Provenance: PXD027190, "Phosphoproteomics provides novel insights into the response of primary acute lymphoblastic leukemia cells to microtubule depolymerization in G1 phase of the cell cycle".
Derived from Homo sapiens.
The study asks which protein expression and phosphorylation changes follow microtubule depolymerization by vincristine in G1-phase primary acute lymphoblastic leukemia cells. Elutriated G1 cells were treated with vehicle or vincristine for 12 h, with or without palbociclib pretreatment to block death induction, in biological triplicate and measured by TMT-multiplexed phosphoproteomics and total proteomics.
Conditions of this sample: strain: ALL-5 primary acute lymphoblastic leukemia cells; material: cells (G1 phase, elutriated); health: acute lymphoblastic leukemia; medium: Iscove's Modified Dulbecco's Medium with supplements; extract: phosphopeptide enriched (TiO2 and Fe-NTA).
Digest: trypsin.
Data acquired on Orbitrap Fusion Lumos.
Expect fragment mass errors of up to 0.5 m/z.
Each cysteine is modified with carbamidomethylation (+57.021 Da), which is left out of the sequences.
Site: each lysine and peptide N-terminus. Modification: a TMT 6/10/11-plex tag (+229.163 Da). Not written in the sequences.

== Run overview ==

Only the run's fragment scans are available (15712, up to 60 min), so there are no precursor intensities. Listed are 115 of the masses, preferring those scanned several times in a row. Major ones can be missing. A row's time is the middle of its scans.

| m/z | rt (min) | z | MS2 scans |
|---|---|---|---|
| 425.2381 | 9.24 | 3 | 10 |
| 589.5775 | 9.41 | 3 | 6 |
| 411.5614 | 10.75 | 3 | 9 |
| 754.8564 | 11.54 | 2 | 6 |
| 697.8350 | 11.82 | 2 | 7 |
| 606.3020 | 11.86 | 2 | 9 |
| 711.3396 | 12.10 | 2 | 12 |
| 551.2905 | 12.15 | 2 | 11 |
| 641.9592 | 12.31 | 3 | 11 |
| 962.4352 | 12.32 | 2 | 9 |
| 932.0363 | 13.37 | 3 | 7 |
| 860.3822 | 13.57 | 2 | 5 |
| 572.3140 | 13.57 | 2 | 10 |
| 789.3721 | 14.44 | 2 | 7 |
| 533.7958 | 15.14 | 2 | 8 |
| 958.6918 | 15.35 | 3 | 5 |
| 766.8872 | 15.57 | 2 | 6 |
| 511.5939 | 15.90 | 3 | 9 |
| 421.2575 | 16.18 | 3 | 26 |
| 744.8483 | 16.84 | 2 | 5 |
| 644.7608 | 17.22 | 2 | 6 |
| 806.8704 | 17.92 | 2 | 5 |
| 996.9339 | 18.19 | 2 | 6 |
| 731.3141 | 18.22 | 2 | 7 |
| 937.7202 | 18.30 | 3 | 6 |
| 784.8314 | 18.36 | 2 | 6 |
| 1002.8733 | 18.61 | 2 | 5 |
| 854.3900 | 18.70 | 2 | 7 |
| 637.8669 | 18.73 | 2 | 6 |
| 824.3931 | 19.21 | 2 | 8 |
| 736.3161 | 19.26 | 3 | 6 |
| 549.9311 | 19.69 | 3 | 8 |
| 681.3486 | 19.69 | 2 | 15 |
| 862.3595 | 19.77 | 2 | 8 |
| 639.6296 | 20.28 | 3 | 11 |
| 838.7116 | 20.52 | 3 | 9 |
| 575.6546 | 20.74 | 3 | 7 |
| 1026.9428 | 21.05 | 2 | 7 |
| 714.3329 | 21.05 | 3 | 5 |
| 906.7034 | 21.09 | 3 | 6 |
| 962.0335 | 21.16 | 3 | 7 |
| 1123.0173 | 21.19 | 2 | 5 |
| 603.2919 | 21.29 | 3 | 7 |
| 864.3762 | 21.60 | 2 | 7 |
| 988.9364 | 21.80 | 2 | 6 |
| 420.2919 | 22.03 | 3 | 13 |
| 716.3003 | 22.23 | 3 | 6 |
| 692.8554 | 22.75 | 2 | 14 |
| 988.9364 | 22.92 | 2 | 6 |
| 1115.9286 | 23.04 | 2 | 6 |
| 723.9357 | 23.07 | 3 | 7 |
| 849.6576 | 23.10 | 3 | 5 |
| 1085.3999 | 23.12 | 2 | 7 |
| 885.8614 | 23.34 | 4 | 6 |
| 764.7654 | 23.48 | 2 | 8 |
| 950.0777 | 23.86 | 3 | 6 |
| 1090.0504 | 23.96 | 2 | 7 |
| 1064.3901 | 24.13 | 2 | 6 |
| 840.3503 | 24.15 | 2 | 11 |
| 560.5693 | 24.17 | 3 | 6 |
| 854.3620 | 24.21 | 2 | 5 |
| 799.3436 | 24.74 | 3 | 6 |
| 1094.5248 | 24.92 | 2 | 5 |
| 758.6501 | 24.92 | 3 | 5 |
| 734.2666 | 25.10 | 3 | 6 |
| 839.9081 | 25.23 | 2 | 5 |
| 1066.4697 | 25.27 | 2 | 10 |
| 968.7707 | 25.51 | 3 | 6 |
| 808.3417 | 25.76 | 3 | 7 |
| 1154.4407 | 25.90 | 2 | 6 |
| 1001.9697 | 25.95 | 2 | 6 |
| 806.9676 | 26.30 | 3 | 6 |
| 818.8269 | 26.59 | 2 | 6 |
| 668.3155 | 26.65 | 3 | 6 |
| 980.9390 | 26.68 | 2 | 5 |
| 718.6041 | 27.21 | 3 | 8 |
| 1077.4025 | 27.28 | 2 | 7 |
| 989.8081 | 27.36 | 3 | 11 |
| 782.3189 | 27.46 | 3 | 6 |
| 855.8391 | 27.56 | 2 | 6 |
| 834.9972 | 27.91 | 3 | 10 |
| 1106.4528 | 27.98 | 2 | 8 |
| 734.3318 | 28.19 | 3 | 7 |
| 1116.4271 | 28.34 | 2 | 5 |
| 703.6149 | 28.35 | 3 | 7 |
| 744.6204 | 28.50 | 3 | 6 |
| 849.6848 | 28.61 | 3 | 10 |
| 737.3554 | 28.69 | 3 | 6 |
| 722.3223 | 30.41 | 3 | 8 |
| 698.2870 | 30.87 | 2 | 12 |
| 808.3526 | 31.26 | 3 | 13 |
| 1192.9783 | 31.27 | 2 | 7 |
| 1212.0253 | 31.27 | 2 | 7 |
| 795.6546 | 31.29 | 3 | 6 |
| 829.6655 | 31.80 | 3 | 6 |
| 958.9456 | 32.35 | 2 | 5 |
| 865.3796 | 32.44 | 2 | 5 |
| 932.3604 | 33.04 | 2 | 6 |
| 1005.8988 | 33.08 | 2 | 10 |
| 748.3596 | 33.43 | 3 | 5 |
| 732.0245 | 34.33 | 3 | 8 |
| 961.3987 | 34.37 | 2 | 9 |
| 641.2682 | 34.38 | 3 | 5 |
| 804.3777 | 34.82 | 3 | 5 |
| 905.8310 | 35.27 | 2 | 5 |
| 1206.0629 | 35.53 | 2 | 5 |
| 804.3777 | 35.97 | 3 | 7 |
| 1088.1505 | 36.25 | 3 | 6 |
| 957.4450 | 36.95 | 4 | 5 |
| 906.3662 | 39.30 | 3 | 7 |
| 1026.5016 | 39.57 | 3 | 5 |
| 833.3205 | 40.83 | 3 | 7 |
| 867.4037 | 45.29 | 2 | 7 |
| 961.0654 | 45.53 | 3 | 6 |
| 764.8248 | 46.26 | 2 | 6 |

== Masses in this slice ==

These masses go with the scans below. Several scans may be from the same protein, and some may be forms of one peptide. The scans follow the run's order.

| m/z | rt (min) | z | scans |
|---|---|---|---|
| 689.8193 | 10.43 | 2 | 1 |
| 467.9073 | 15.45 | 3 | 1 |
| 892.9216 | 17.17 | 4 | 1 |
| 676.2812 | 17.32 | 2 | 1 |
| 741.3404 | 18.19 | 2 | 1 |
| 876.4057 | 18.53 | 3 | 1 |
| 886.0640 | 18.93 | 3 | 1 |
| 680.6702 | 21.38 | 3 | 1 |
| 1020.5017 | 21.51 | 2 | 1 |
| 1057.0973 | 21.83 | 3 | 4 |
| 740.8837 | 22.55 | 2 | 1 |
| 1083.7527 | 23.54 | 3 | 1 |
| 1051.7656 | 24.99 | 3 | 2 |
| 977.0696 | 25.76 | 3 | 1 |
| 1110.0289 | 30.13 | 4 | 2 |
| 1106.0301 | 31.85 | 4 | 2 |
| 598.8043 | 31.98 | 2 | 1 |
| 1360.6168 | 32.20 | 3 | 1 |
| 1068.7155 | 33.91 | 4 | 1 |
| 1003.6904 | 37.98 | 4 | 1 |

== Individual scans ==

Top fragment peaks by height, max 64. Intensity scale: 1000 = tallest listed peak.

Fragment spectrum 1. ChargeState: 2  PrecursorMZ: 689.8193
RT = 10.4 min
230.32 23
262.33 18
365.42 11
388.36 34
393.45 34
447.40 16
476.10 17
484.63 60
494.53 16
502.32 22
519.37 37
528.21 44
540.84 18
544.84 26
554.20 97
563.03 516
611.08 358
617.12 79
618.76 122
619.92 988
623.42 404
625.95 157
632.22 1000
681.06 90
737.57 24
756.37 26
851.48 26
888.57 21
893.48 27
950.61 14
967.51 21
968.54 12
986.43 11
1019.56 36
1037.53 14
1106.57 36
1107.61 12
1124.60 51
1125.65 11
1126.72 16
Assignments: 388.36: y4-H3PO4, 393.45: b1, 519.37: b7++, 554.20: b8-H3PO4++, 623.42: b3, 681.06: precursor-H2O++, 737.57: b4, 756.37: y6, 888.57: y8-H3PO4, 893.48: b5, 950.61: b6, 1019.56: b7-H2O, 1106.57: b8-H3PO4, 1107.61: b8-H3PO4 isotope
Candidate: YTENRGSS[Phospho]R
Posterior probability: 80%
Alternative assignments: YTENRGS[Phospho]SR (15%)
The site of the modification is ambiguous.
Protein: ATP-dependent RNA helicase DDX42 (DDX42, Q86XP3)

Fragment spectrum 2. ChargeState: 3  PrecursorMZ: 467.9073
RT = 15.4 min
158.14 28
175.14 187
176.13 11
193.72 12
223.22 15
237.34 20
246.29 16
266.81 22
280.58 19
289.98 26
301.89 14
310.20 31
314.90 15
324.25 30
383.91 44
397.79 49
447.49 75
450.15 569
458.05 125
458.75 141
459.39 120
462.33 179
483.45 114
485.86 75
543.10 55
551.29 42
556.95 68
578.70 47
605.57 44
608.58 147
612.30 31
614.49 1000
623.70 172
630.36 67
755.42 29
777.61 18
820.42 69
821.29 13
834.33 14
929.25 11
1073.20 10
Assignments: 158.14: y1-NH3, 175.14: y1, 237.34: b2++, 324.25: b4++, 397.79: b5++, 462.33: precursor-H2O+++, 483.45: b7++, 551.29: y4, 556.95: b8++, 605.57: b9-H2O++, 608.58: y5, 614.49: b9++, 630.36: b4-NH3, 755.42: y6
Candidate: RSSSFGNFDR
Posterior probability: 99%
Protein: SAM domain-containing protein SAMSN-1 (SAMSN1, Q9NSI8)

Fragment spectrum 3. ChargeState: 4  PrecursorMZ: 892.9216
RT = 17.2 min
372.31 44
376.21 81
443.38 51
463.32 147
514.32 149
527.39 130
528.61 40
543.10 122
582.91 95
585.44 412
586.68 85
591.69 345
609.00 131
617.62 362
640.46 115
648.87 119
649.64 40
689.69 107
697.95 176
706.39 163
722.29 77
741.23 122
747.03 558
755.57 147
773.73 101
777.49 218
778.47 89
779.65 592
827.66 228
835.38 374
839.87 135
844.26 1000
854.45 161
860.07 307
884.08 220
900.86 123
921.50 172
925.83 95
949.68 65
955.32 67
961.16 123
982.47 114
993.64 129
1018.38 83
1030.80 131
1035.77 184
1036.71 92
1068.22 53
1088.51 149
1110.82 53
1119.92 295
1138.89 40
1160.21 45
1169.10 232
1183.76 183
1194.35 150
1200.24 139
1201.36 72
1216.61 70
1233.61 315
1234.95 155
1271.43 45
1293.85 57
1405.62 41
Assignments: 376.21: y1, 463.32: y2, 527.39: b3-H3PO4, 543.10: b6-H3PO4++, 617.62: y10++, 640.46: b4-H3PO4 or b7++, 648.87: b8-H3PO4++, 697.95: b8++, 706.39: b9-H3PO4++, 722.29: b15+++, 741.23: b16+++, 747.03: b17-H3PO4+++, 755.57: b9++, 777.49: y5, 778.47: y5 isotope, 779.65: b17+++, 827.66: y14-H2O++, 900.86: b13-H3PO4++, 921.50: y7, 949.68: b13++, 982.47: y24+++, 993.64: b24+++, 1018.38: b14++, 1030.80: y18++, 1035.77: y8, 1036.71: y8 isotope, 1119.92: b17-H3PO4++, 1194.35: y21++, 1216.61: y10-NH3, 1233.61: y10, 1405.62: y12
Candidate: NNS[Phospho]LSKPDDSTEAHEGDPTNGSGEQSK
Posterior probability: 70%
Alternative assignments: NNSLS[Phospho]KPDDSTEAHEGDPTNGSGEQSK (30%)
The site of the modification is ambiguous.
Protein: SAM domain-containing protein SAMSN-1 (SAMSN1, Q9NSI8)

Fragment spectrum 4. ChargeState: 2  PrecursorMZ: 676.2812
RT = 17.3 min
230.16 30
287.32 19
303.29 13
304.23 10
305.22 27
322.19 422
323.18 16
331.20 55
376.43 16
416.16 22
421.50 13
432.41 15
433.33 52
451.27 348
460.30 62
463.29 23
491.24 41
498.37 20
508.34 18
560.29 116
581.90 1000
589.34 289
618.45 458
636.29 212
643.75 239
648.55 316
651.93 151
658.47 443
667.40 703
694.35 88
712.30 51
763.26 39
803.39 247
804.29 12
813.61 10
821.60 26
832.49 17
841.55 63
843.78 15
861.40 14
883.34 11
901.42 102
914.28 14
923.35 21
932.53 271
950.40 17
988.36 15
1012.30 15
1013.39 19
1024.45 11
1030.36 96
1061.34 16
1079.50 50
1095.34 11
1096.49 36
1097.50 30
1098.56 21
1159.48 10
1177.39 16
Assignments: 305.22: y2-NH3, 322.19: y2, 331.20: b1, 433.33: y3-H2O, 451.27: y3, 463.29: a2, 491.24: b2, 560.29: b3-H3PO4, 667.40: precursor-H2O++, 694.35: y5, 763.26: y6-H3PO4, 803.39: b5-H3PO4, 804.29: b5-H3PO4 isotope, 901.42: b5, 923.35: y7-H3PO4, 932.53: b6-H3PO4, 1030.36: b6, 1079.50: b7-H3PO4
Candidate: TCS[Phospho]QDEFR
Posterior probability: 99%
Protein: Low-density lipoprotein receptor (LDLR, P01130)

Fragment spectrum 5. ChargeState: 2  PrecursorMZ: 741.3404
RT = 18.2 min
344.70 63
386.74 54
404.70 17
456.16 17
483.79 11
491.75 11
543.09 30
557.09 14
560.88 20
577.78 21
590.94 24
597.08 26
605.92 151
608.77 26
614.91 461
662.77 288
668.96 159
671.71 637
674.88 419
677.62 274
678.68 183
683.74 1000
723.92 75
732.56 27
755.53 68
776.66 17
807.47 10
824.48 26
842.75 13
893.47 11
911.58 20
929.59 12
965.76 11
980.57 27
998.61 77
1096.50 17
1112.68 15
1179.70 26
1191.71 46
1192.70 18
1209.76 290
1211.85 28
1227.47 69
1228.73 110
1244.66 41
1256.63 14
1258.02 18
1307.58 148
Assignments: 597.08: b8++, 732.56: precursor-H2O++, 755.53: y6, 776.66: b5-H3PO4, 824.48: y7-H3PO4, 911.58: y8-H3PO4, 998.61: y9-H3PO4, 1209.76: b9-H3PO4, 1307.58: b9
Candidate: RSSS[Phospho]FGNFDR
Posterior probability: 35%
Alternative assignments: RS[Phospho]SSFGNFDR (30%); RSS[Phospho]SFGNFDR (20%)
The site of the modification is ambiguous.
Protein: SAM domain-containing protein SAMSN-1 (SAMSN1, Q9NSI8)

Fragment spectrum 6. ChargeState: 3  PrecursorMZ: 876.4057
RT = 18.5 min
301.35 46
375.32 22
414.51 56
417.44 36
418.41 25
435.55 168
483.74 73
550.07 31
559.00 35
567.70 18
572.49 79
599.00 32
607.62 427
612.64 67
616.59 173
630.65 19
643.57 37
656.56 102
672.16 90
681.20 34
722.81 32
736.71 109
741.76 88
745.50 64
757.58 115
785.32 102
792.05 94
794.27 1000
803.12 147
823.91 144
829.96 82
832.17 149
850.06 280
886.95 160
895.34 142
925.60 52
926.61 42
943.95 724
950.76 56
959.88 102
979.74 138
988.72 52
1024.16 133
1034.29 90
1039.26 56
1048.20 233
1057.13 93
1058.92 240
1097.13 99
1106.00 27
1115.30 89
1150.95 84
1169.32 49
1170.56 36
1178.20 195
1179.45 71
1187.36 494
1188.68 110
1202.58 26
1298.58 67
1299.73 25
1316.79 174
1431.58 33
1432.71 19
Assignments: 301.35: b1, 414.51: b2, 417.44: y3-H2O, 435.55: y3, 550.07: b6-H3PO4++, 572.49: y4, 599.00: b6++, 607.62: b7-H3PO4++, 612.64: b4-H3PO4, 643.57: y5, 656.56: b7++, 672.16: b8-H3PO4++, 736.71: b9-H3PO4++, 741.76: b5-H3PO4, 757.58: y6, 794.27: b10-H3PO4++, 895.34: y13++, 925.60: y8-H2O, 950.76: y14-H2O++, 959.88: y14++, 979.74: b14-H3PO4++, 1024.16: y15++, 1048.20: b15-H3PO4++, 1058.92: y16-H3PO4++ or y9, 1115.30: y17-H3PO4++, 1178.20: b17-H3PO4++, 1187.36: y10, 1316.79: y11, 1431.58: y12, 1432.71: y12 isotope
Candidate: ALS[Phospho]EEKDEEDGENAHPYR
Posterior probability: 99%
Protein: SAM domain-containing protein SAMSN-1 (SAMSN1, Q9NSI8)

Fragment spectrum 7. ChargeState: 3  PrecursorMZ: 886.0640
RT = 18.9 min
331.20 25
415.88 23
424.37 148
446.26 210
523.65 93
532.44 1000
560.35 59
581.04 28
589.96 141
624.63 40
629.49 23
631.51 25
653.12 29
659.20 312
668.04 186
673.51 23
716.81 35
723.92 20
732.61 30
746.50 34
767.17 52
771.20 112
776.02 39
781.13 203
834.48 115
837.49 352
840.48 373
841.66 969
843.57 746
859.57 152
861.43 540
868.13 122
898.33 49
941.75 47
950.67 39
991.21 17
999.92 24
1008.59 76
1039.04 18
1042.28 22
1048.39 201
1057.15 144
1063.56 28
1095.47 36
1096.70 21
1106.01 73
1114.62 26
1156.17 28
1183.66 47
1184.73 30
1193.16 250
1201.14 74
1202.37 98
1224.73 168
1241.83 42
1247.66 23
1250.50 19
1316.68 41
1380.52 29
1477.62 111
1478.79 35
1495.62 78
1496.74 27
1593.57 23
Assignments: 331.20: b1, 424.37: y5++, 446.26: b2, 532.44: y2, 560.35: b3, 589.96: y8++, 624.63: y9-H3PO4++, 629.49: y3-NH3, 659.20: b4, 668.04: y10-H3PO4++, 673.51: y9++, 716.81: y10++, 732.61: y11-H3PO4++, 746.50: b5, 781.13: y11++, 861.43: b6, 898.33: y13++, 950.67: y15-H3PO4++, 1008.59: b7, 1057.15: y17-H3PO4++, 1063.56: y7, 1095.47: b8, 1106.01: y17++, 1114.62: y18-H3PO4++, 1224.73: b9, 1241.83: b18++, 1247.66: y9-H3PO4, 1495.62: b12-H3PO4, 1496.74: b12-H3PO4 isotope, 1593.57: b12
Candidate: TDNVSDFSESS[Phospho]DSENSNKR
Posterior probability: 70%
Alternative assignments: TDNVSDFSES[Phospho]SDSENSNKR (15%); TDNVSDFSESSDS[Phospho]ENSNKR (5%)
The site of the modification is ambiguous.
Protein: Probable JmjC domain-containing histone demethylation protein 2C (JMJD1C, Q15652)

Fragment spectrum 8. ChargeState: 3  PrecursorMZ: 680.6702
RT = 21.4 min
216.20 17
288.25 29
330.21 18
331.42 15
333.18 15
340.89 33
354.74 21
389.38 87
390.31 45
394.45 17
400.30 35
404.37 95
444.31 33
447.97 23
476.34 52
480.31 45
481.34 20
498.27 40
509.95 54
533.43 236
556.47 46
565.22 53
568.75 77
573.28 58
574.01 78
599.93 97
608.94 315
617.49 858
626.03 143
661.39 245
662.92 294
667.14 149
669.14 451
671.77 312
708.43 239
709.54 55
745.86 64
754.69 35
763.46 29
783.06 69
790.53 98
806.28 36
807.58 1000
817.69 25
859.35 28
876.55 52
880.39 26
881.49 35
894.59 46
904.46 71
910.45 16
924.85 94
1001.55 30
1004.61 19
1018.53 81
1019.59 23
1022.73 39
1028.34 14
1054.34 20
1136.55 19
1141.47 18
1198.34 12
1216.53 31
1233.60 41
Assignments: 288.25: y2, 389.38: y3, 400.30: b2-H3PO4, 404.37: b5++, 476.34: y4, 480.31: b2-H2O, 498.27: b2, 509.95: y9++, 533.43: y5, 574.01: y10++, 617.49: y11++, 626.03: b9++, 661.39: y6, 667.14: y12++, 708.43: b4, 754.69: b11++, 783.06: b12++, 790.53: y7, 807.58: b5, 876.55: b6-H2O, 894.59: b6, 904.46: y8, 1001.55: y9-NH3, 1018.53: y9, 1019.59: y9 isotope, 1022.73: b7, 1136.55: b8
Candidate: TS[Phospho]PLVSQNNEQGSTLR
Posterior probability: 98%
Protein: Probable JmjC domain-containing histone demethylation protein 2C (JMJD1C, Q15652)

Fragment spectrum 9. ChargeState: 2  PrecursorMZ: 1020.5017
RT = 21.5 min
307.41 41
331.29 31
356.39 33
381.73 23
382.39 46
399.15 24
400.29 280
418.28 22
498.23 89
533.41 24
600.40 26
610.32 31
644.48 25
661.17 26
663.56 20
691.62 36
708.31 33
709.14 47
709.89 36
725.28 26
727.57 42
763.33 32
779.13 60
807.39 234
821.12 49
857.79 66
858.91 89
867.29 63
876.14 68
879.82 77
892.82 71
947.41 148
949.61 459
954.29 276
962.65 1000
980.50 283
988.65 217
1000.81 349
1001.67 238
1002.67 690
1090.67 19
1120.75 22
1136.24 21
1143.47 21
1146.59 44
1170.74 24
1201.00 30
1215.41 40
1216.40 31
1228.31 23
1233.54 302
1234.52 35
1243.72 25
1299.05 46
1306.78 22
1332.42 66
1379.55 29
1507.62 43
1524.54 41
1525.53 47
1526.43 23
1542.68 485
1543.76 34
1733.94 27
The same neutral mass as scan 8, in a different charge state and at about the same time. Recurring here: scan 8's b2, b4, b5 and y5.
Assignments: 331.29: b1, 400.29: b2-H3PO4, 498.23: b2, 533.41: y5, 610.32: b4-H3PO4, 708.31: b4, 807.39: b5, 1146.59: y10, 1233.54: y11, 1234.52: y11 isotope, 1379.55: b10, 1507.62: b11, 1542.68: y14, 1543.76: y14 isotope
Candidate: TS[Phospho]PLVSQNNEQGSTLR
Posterior probability: 99%
Protein: Probable JmjC domain-containing histone demethylation protein 2C (JMJD1C, Q15652)

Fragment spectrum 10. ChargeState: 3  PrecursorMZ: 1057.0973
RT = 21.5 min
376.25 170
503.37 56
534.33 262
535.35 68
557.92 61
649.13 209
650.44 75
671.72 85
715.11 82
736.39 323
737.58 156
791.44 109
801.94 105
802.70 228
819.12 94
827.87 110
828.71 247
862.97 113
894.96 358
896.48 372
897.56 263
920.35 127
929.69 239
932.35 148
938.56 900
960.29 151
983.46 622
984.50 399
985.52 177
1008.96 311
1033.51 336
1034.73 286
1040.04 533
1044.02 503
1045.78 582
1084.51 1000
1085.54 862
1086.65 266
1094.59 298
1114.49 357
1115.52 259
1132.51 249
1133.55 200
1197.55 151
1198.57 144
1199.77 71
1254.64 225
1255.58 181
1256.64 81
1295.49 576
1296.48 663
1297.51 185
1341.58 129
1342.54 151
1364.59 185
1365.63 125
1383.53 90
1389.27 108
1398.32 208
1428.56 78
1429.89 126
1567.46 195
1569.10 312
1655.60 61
Assignments: 376.25: y3, 503.37: b3, 534.33: y5, 535.35: y5 isotope, 715.11: y14++, 736.39: y7, 737.58: y7 isotope, 801.94: y16++, 827.87: b13++, 896.48: y8, 897.56: y8 isotope, 932.35: b6, 983.46: y9, 984.50: y9 isotope, 1084.51: y10, 1085.54: y10 isotope, 1114.49: b8-H2O, 1115.52: b8-H2O isotope, 1132.51: b8, 1133.55: b8 isotope, 1197.55: y11, 1198.57: y11 isotope, 1254.64: y12, 1255.58: y12 isotope, 1295.49: b9, 1341.58: y13 or b11-H3PO4, 1342.54: y26-H3PO4++, 1364.59: b10-H2O, 1365.63: b10-H2O isotope, 1428.56: y14
Candidate: ASDS[Phospho]M[Oxidation]DSLYSGQSSSSGITSCSDGTSNR
Posterior probability: 60%
Alternative assignments: AS[Phospho]DSM[Oxidation]DSLYSGQSSSSGITSCSDGTSNR (20%); ASDSM[Oxidation]DS[Phospho]LYSGQSSSSGITSCSDGTSNR (15%)
The site of the modification is ambiguous.
Protein: SAM domain-containing protein SAMSN-1 (SAMSN1, Q9NSI8)

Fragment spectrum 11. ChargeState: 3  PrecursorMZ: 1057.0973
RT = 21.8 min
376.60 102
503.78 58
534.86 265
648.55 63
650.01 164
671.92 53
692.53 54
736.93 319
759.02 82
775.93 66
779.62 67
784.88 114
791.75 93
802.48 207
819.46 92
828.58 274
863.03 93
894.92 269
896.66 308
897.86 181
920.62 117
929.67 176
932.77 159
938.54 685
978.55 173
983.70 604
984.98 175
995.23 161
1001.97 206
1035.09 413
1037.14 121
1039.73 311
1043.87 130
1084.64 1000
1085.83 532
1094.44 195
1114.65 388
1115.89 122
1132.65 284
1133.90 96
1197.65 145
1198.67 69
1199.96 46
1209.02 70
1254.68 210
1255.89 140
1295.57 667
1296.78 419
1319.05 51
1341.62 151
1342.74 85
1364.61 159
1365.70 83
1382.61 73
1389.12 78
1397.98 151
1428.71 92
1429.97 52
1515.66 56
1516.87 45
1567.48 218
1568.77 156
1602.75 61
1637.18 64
Assignments: 376.60: y3, 648.55: b9++, 896.66: y8, 897.86: y8 isotope, 983.70: y9, 1043.87: b18++, 1084.64: y10, 1085.83: y10 isotope, 1094.44: b19++, 1114.65: b8-H2O, 1132.65: b8, 1197.65: y11, 1198.67: y11 isotope, 1254.68: y12, 1295.57: b9, 1341.62: y13 or b11-H3PO4, 1364.61: b10-H2O, 1365.70: b10-H2O isotope, 1397.98: b25++, 1428.71: y14, 1515.66: y15, 1602.75: y16
Candidate: ASDS[Phospho]M[Oxidation]DSLYSGQSSSSGITSCSDGTSNR
Posterior probability: 30%
Alternative assignments: AS[Phospho]DSM[Oxidation]DSLYSGQSSSSGITSCSDGTSNR (25%); ASDSM[Oxidation]DS[Phospho]LYSGQSSSSGITSCSDGTSNR (25%); ASDSM[Oxidation]DSLY[Phospho]SGQSSSSGITSCSDGTSNR (15%)
The site of the modification is ambiguous.
Protein: SAM domain-containing protein SAMSN-1 (SAMSN1, Q9NSI8)

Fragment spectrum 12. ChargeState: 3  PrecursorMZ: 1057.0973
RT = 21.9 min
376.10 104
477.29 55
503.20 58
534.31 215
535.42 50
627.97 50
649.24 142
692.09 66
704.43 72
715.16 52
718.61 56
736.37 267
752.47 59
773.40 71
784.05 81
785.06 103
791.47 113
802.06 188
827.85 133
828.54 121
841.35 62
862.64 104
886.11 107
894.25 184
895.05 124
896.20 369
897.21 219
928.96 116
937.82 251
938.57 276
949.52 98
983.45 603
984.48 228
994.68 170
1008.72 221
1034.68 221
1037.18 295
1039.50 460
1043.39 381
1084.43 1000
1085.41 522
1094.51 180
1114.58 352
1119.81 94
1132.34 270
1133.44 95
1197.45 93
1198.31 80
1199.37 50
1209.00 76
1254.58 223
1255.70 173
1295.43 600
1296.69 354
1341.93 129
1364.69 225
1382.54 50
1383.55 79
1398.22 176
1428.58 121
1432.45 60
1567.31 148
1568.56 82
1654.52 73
Assignments: 376.10: y3, 477.29: y4, 503.20: b3, 534.31: y5, 535.42: y5 isotope, 627.97: y12++, 649.24: y6, 715.16: y14++, 736.37: y7, 802.06: y16++, 827.85: b13++, 862.64: b14-H2O++, 894.25: y18++, 896.20: y8, 897.21: y8 isotope, 928.96: y19-H2O++, 937.82: y19++ or b17-H3PO4++, 949.52: b16-H2O++, 983.45: y9, 984.48: y9 isotope, 994.68: b18-H3PO4++, 1034.68: b18-H2O++, 1043.39: b18++, 1084.43: y10, 1085.41: y10 isotope, 1119.81: y22++, 1132.34: b8, 1133.44: b8 isotope, 1197.45: y11 or b9-H3PO4, 1254.58: y12, 1255.70: y12 isotope, 1295.43: b9, 1382.54: b10, 1428.58: y14, 1654.52: b13
Candidate: ASDS[Phospho]M[Oxidation]DSLYSGQSSSSGITSCSDGTSNR
Posterior probability: 50%
Alternative assignments: ASDSM[Oxidation]DS[Phospho]LYSGQSSSSGITSCSDGTSNR (30%); AS[Phospho]DSM[Oxidation]DSLYSGQSSSSGITSCSDGTSNR (15%)
The site of the modification is ambiguous.
Protein: SAM domain-containing protein SAMSN-1 (SAMSN1, Q9NSI8)

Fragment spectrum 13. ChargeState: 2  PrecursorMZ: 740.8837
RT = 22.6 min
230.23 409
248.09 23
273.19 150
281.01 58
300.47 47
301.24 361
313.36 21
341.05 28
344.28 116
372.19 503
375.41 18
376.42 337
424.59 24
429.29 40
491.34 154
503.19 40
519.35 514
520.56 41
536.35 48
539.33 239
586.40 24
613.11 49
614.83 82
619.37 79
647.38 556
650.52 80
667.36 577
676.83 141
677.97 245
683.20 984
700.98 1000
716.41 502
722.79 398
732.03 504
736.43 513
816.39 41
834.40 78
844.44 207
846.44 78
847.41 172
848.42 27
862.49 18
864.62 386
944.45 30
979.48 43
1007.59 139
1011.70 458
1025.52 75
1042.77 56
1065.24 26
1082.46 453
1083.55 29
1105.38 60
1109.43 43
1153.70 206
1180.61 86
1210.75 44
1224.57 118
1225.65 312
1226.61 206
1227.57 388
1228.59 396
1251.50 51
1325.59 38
Assignments: 273.19: a1, 301.24: b1, 344.28: a2, 372.19: b2, 376.42: y1, 491.34: a3, 519.35: b3, 539.33: y2, 619.37: a4, 647.38: b4, 667.36: y3, 716.41: b5-H3PO4, 732.03: precursor-H2O++, 736.43: y4-H3PO4, 816.39: y4-H2O, 834.40: y4, 844.44: b6-H3PO4, 864.62: y5-H3PO4, 944.45: y5-H2O, 1007.59: b7-H3PO4, 1011.70: y6-H3PO4, 1082.46: y7-H3PO4, 1083.55: y7-H3PO4 isotope, 1105.38: b7, 1109.43: y6, 1180.61: y7
Candidate: AAFQS[Phospho]QYK
Posterior probability: 99%
Protein: ATP-dependent RNA helicase DDX42 (DDX42, Q86XP3)

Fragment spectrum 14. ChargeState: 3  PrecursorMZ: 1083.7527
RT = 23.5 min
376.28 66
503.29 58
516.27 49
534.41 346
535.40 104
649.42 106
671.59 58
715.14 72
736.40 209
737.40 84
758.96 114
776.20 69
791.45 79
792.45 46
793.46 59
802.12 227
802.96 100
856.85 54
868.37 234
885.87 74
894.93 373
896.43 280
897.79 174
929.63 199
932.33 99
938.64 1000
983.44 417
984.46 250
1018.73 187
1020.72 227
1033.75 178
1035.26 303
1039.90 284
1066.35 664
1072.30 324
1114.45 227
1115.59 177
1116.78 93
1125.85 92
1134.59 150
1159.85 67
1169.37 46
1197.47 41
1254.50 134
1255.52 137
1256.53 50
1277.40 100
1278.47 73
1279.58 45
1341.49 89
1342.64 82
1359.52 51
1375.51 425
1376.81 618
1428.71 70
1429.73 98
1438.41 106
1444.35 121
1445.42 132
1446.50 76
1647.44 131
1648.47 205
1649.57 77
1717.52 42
Assignments: 376.28: y3, 503.29: b3, 516.27: y5-H2O, 534.41: y5, 535.40: y5 isotope, 649.42: y6, 671.59: y13++, 715.14: y14++, 736.40: y7, 737.40: y7 isotope, 802.12: y16++, 856.85: y17-H2O++, 896.43: y8, 932.33: b6, 983.44: y9, 984.46: y9 isotope, 1114.45: b8-H3PO4, 1115.59: b8-H3PO4 isotope, 1159.85: y22++, 1197.47: y11, 1254.50: y12, 1341.49: y13, 1342.64: y13 isotope, 1375.51: b9
Candidate: ASDS[Phospho]M[Oxidation]DS[Phospho]LYSGQSSSSGITSCSDGTSNR
Posterior probability: 45%
Alternative assignments: AS[Phospho]DSM[Oxidation]DS[Phospho]LYSGQSSSSGITSCSDGTSNR (10%); ASDS[Phospho]M[Oxidation]DSLYS[Phospho]GQSSSSGITSCSDGTSNR (5%)
The site of the modification is ambiguous.
Protein: SAM domain-containing protein SAMSN-1 (SAMSN1, Q9NSI8), if the peptide is right

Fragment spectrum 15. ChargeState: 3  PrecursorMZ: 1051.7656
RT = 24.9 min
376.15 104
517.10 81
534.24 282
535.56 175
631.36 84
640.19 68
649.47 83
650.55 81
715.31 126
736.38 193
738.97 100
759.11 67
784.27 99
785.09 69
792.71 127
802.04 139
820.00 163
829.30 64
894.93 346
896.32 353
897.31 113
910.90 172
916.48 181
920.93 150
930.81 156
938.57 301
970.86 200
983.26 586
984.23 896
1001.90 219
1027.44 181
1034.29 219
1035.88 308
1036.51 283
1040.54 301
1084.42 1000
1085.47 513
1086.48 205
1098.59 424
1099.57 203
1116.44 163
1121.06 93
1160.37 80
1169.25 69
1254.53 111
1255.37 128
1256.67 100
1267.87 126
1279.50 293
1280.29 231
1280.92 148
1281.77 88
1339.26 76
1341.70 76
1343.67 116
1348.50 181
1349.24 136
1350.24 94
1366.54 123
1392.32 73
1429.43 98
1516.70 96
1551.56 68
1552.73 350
Assignments: 376.15: y3, 534.24: y5, 631.36: y6-H2O or b9-H2O++, 640.19: b9++, 736.38: y7, 802.04: y16++, 820.00: b13++, 896.32: y8, 897.31: y8 isotope, 983.26: y9, 1035.88: b18++, 1084.42: y10, 1085.47: y10 isotope, 1116.44: b8, 1160.37: b21-H3PO4++, 1254.53: y12, 1279.50: b9, 1339.26: b24++, 1341.70: y13, 1343.67: y26++, 1348.50: b10-H2O, 1366.54: b10, 1551.56: b12
Candidate: AS[Phospho]DSMDSLYSGQSSSSGITSCSDGTSNR
Posterior probability: 45%
Alternative assignments: ASDS[Phospho]MDSLYSGQSSSSGITSCSDGTSNR (45%); ASDSMDS[Phospho]LYSGQSSSSGITSCSDGTSNR (5%)
The site of the modification is ambiguous.
Protein: SAM domain-containing protein SAMSN-1 (SAMSN1, Q9NSI8)

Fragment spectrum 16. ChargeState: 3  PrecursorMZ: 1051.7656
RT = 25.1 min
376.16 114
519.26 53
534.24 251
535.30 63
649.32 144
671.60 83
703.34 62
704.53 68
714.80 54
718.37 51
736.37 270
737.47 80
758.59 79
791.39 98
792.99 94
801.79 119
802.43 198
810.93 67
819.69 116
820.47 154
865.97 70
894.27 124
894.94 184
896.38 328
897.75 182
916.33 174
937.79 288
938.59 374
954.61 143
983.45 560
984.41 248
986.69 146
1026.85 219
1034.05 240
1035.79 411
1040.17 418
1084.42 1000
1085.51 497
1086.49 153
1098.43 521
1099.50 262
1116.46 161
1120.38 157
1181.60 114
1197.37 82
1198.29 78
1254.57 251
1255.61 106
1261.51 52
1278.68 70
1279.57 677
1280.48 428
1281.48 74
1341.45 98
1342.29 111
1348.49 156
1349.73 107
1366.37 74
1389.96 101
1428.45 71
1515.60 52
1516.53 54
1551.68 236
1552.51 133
Assignments: 376.16: y3, 534.24: y5, 535.30: y5 isotope, 649.32: y6, 671.60: y13++, 703.34: b5-H3PO4, 714.80: y14++, 718.37: y7-H2O, 736.37: y7, 737.47: y7 isotope, 758.59: y15++, 792.99: y16-H2O++, 801.79: y16++, 865.97: y17++, 894.27: y18++, 896.38: y8, 916.33: b6, 937.79: y19++, 983.45: y9, 984.41: y9 isotope, 986.69: b18-H3PO4++, 1035.79: b18++, 1084.42: y10, 1085.51: y10 isotope, 1098.43: b8-H2O, 1099.50: b8-H2O isotope, 1116.46: b8, 1181.60: b9-H3PO4, 1254.57: y12, 1255.61: y12 isotope, 1279.57: b9, 1280.48: b9 isotope, 1341.45: y13, 1348.49: b10-H2O, 1389.96: b25++, 1515.60: y15, 1516.53: y15 isotope, 1551.68: b12, 1552.51: b12 isotope
Candidate: ASDS[Phospho]MDSLYSGQSSSSGITSCSDGTSNR
Posterior probability: 45%
Alternative assignments: AS[Phospho]DSMDSLYSGQSSSSGITSCSDGTSNR (45%); ASDSMDS[Phospho]LYSGQSSSSGITSCSDGTSNR (5%)
The site of the modification is ambiguous.
Protein: SAM domain-containing protein SAMSN-1 (SAMSN1, Q9NSI8)

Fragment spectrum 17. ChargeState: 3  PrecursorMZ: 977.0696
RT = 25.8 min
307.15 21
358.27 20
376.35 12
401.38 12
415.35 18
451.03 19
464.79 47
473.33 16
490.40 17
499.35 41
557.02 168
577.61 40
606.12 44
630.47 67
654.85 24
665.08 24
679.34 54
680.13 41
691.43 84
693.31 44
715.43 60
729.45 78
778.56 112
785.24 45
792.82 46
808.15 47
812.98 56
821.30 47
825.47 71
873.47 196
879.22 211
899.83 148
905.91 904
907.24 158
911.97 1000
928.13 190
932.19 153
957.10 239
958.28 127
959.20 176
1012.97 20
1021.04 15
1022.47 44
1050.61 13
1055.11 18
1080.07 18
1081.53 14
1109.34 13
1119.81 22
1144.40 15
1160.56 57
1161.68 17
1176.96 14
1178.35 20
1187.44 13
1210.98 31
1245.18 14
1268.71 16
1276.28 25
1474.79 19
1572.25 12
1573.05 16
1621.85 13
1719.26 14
Assignments: 464.79: b6++, 557.02: b8-H3PO4++, 630.47: b9-H3PO4++, 679.34: b9++, 691.43: y4, 715.43: b4, 778.56: b11-H3PO4++, 907.24: y6, 1022.47: y7, 1119.81: b16++, 1178.35: y9-H3PO4, 1276.28: y9
Candidate: LRTDNVS[Phospho]DFS[Phospho]ES[Phospho]SDSENSNK
Posterior probability: 65%
Alternative assignments: LRTDNVS[Phospho]DFS[Phospho]ESS[Phospho]DSENSNK (30%)
The site of the modification is ambiguous.
Protein: Probable JmjC domain-containing histone demethylation protein 2C (JMJD1C, Q15652)

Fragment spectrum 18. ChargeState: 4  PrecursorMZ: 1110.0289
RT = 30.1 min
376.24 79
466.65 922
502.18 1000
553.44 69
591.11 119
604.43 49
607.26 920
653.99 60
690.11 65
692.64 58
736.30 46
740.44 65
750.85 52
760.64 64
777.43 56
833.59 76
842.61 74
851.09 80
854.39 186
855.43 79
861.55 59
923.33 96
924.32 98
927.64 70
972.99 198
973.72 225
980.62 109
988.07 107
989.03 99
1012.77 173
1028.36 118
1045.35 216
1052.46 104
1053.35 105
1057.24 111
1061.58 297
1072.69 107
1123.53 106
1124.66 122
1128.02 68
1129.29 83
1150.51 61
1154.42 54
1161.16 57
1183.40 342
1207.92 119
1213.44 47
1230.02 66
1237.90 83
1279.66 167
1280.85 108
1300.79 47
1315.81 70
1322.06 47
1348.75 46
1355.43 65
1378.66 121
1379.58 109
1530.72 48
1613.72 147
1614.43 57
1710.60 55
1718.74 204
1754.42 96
Assignments: 376.24: y1, 466.65: y4++, 502.18: y5++, 607.26: y7++, 692.64: y9++, 740.44: b4, 833.59: y11++, 854.39: b5, 855.43: b5 isotope, 972.99: y13++, 988.07: y14-H3PO4++ or y22-H3PO4+++, 1052.46: b7, 1123.53: b8, 1129.29: y26+++, 1150.51: y16++, 1183.40: b19++, 1207.92: y17++, 1279.66: b10, 1280.85: b10 isotope, 1378.66: b11, 1379.58: b11 isotope
Candidate: YM[Oxidation]AENPTAGVVQEEEEDNLEYDS[Phospho]DGNPIAPTKK
Posterior probability: 98%
Protein: ATP-dependent RNA helicase DDX42 (DDX42, Q86XP3)

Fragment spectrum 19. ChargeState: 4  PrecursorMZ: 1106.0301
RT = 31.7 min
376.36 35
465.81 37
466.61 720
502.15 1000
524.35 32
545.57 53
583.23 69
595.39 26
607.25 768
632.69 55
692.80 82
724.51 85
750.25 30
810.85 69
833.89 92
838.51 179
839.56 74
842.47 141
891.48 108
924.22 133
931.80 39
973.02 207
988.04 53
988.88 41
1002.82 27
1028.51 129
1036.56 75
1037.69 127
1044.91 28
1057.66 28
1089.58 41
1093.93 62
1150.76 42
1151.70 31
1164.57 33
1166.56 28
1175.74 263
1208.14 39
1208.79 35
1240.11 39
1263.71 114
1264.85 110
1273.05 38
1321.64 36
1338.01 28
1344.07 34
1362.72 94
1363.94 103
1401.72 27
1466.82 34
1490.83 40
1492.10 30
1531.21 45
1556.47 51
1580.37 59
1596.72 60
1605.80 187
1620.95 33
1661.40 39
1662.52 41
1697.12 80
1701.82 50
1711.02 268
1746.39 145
Compared with scan 18, this peptide measures about 16.00 Da lighter. The peaks in common include scan 18's y1, y4++, y5++, y7++, y9++, y11++, y16++ and y17++. Shifted by that mass: scan 18's b4 to 724.51, b5 to 838.51, b7 to 1036.56, b10 to 1263.71, b11 to 1362.72.
Assignments: 376.36: y1, 466.61: y4++, 502.15: y5++, 524.35: b2, 595.39: b3, 607.25: y7++, 692.80: y9++, 724.51: b4, 750.25: y10++, 833.89: y11++, 838.51: b5, 839.56: b5 isotope, 931.80: y4, 1002.82: y5, 1036.56: b7, 1089.58: b8-H2O, 1150.76: y16++, 1164.57: b9, 1208.14: y17++, 1263.71: b10, 1264.85: b10 isotope, 1362.72: b11, 1401.72: y20++, 1490.83: b12, 1556.47: b26-H3PO4++, 1661.40: b28-H3PO4++
Candidate: YMAENPTAGVVQEEEEDNLEYDS[Phospho]DGNPIAPTKK
Posterior probability: 95%
Protein: ATP-dependent RNA helicase DDX42 (DDX42, Q86XP3)

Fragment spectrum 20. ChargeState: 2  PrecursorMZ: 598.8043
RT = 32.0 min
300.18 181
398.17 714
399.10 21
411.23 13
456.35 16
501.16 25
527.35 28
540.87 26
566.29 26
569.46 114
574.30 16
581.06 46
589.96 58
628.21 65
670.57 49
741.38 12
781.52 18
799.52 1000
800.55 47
Assignments: 300.18: y3-H3PO4, 398.17: y3, 399.10: y3 isotope, 456.35: b2, 569.46: b3, 589.96: precursor-H2O++, 628.21: y5, 670.57: b4, 781.52: b5-H2O, 799.52: b5, 800.55: b5 isotope
Candidate: IIITEPS[Phospho]D
Posterior probability: 99%
Protein: SAM domain-containing protein SAMSN-1 (SAMSN1, Q9NSI8)

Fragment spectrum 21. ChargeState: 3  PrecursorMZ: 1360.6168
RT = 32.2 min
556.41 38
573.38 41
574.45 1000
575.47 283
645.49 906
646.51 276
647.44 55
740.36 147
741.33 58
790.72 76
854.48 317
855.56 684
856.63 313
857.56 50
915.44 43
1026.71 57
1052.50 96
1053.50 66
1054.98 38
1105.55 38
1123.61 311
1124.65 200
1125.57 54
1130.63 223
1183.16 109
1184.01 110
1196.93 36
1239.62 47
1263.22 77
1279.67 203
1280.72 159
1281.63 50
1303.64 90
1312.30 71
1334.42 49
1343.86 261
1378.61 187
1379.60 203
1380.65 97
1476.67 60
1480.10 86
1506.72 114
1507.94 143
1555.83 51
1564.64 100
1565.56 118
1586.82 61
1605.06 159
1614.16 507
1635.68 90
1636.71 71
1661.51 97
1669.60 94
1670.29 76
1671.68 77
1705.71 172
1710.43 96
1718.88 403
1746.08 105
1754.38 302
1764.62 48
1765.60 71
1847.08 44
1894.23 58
Relative to scan 18, the neutral mass is about 357.26 Da lighter. Shared peaks include scan 18's b4, b5, b7, b8, b10, b11 and b19++.
Assignments: 556.41: y3-H2O, 574.45: y3, 575.47: y3 isotope, 645.49: y4, 646.51: y4 isotope, 740.36: b4, 741.33: b4 isotope, 854.48: b5, 855.56: y6, 856.63: y6 isotope, 1026.71: y8, 1052.50: b7, 1053.50: b7 isotope, 1105.55: b8-H2O, 1123.61: b8, 1183.16: b19++, 1279.67: b10, 1280.72: b10 isotope, 1378.61: b11, 1506.72: b12, 1565.56: y26++, 1586.82: y12, 1614.16: y27++, 1635.68: b13, 1636.71: b13 isotope, 1669.60: b28-H3PO4++
Candidate: YM[Oxidation]AENPTAGVVQEEEEDNLEYDS[Phospho]DGNPIAPTK
Posterior probability: 55%
Alternative assignments: YM[Oxidation]AENPTAGVVQEEEEDNLEY[Phospho]DSDGNPIAPTK (40%)
The site of the modification is ambiguous.
Protein: ATP-dependent RNA helicase DDX42 (DDX42, Q86XP3)

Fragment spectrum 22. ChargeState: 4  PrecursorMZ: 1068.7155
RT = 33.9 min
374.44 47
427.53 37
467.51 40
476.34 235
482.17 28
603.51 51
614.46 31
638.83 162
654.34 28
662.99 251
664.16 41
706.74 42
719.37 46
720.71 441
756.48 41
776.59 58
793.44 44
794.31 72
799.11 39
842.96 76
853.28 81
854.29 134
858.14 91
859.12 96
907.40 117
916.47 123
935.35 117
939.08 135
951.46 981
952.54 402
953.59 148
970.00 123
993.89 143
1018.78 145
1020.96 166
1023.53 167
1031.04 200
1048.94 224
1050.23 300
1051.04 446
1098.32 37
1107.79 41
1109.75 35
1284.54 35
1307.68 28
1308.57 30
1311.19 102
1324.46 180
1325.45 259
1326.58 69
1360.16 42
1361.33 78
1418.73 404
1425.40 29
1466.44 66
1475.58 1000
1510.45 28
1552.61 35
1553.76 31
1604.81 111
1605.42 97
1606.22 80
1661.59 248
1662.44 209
Assignments: 476.34: y8++, 603.51: b8++, 638.83: b9++, 654.34: y5, 662.99: y11++, 719.37: y12++, 720.71: b10++, 756.48: y7-H3PO4, 853.28: y8-H3PO4, 854.29: y7, 951.46: y8, 952.54: y8 isotope, 1311.19: b20++, 1324.46: y11, 1552.61: y13, 1604.81: b25++, 1661.59: b26++
Candidate: RANFDEENAYFEDEEEDSSNVDLPYIPAENS[Phospho]PTR
Posterior probability: 90%
Alternative assignments: RANFDEENAYFEDEEEDSSNVDLPYIPAENSPT[Phospho]R (5%)
The site of the modification is ambiguous.
Protein: ATP-dependent RNA helicase DDX42 (DDX42, Q86XP3)

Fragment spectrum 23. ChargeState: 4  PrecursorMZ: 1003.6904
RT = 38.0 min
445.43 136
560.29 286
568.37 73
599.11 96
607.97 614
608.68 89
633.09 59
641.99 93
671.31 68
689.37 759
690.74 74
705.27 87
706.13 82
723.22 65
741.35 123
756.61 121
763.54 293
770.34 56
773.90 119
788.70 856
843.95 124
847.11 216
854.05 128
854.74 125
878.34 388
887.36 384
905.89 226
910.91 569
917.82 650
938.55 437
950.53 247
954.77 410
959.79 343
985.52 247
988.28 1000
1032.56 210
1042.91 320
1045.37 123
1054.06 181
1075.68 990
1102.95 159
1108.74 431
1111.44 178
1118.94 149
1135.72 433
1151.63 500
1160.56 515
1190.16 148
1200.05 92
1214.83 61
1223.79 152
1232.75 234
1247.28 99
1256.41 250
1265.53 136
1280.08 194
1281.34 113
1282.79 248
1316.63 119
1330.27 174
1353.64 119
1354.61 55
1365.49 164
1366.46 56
Assignments: 445.43: y4, 560.29: y5, 568.37: y10++, 599.11: b6-H3PO4++, 641.99: y11++, 671.31: y6-H2O, 689.37: y6, 788.70: y7, 847.11: y15++, 887.36: b10++ or b18+++, 917.82: y8, 988.28: b12++, 1108.74: b24+++, 1135.72: y10, 1151.63: b15-H2O++ or b25+++, 1190.16: b26+++, 1281.34: b18-H3PO4++, 1282.79: y11, 1330.27: b18++, 1353.64: y12, 1354.61: y12 isotope
Candidate: QQFHS[Phospho]KPVDS[Phospho]DSDDDPLEAFM[Oxidation]AEVEDQAAR
Posterior probability: 75%
Alternative assignments: QQFHSKPVDS[Phospho]DS[Phospho]DDDPLEAFM[Oxidation]AEVEDQAAR (20%)
The site of the modification is ambiguous.
Protein: ATP-dependent RNA helicase DDX42 (DDX42, Q86XP3)

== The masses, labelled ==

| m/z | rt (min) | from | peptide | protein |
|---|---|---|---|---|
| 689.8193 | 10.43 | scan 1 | YTENRGSS[Phospho]R (site uncertain) | DDX42 |
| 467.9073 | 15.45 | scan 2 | RSSSFGNFDR | SAMSN1 |
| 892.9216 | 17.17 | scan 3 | NNS[Phospho]LSKPDDSTEAHEGDPTNGSGEQSK (site uncertain) | SAMSN1 |
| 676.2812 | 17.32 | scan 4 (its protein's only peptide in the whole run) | TCS[Phospho]QDEFR | LDLR (rests on one peptide) |
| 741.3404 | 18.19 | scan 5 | RSSS[Phospho]FGNFDR (site uncertain) | SAMSN1 |
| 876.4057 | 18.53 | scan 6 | ALS[Phospho]EEKDEEDGENAHPYR | SAMSN1 |
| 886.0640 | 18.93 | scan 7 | TDNVSDFSESS[Phospho]DSENSNKR (site uncertain) | JMJD1C |
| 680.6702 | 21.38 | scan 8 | TS[Phospho]PLVSQNNEQGSTLR | JMJD1C |
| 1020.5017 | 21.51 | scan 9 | TS[Phospho]PLVSQNNEQGSTLR | JMJD1C |
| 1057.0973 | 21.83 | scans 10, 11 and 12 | ASDS[Phospho]M[Oxidation]DSLYSGQSSSSGITSCSDGTSNR (site uncertain) | SAMSN1 |
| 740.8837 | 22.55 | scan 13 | AAFQS[Phospho]QYK | DDX42 |
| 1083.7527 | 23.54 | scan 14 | ASDS[Phospho]M[Oxidation]DS[Phospho]LYSGQSSSSGITSCSDGTSNR (only a guess) | SAMSN1, if the peptide is right |
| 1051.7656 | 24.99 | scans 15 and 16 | ASDS[Phospho]MDSLYSGQSSSSGITSCSDGTSNR (site uncertain) | SAMSN1 |
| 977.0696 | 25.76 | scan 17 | LRTDNVS[Phospho]DFS[Phospho]ES[Phospho]SDSENSNK (site uncertain) | JMJD1C |
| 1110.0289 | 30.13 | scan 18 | YM[Oxidation]AENPTAGVVQEEEEDNLEYDS[Phospho]DGNPIAPTKK | DDX42 |
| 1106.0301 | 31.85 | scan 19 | YMAENPTAGVVQEEEEDNLEYDS[Phospho]DGNPIAPTKK | DDX42 |
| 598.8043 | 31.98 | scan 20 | IIITEPS[Phospho]D | SAMSN1 |
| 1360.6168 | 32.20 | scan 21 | YM[Oxidation]AENPTAGVVQEEEEDNLEYDS[Phospho]DGNPIAPTK (site uncertain) | DDX42 |
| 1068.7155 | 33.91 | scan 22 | RANFDEENAYFEDEEEDSSNVDLPYIPAENS[Phospho]PTR (site uncertain) | DDX42 |
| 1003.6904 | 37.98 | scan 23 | QQFHS[Phospho]KPVDS[Phospho]DSDDDPLEAFM[Oxidation]AEVEDQAAR (site uncertain) | DDX42 |

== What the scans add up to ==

- Scans 1, 13, 18, 19, 21, 22 and 23: 6 peptides of ATP-dependent RNA helicase DDX42 (DDX42, Q86XP3). These scans cover residues 66-129, 163-195, 701-708 and 810-818 of its 938 residues.
- Scans 2, 3, 5, 6, 10, 11, 12, 15, 16 and 20: 5 peptides of SAM domain-containing protein SAMSN-1 (SAMSN1, Q9NSI8). These scans cover residues 20-29, 32-58, 88-105, 122-149 and 366-373 of its 373 residues. Scan 14 may belong here too.
- Scans 7, 8, 9 and 17: 3 peptides of Probable JmjC domain-containing histone demethylation protein 2C (JMJD1C, Q15652). These scans cover residues 367-387 and 2052-2067 of its 2540 residues.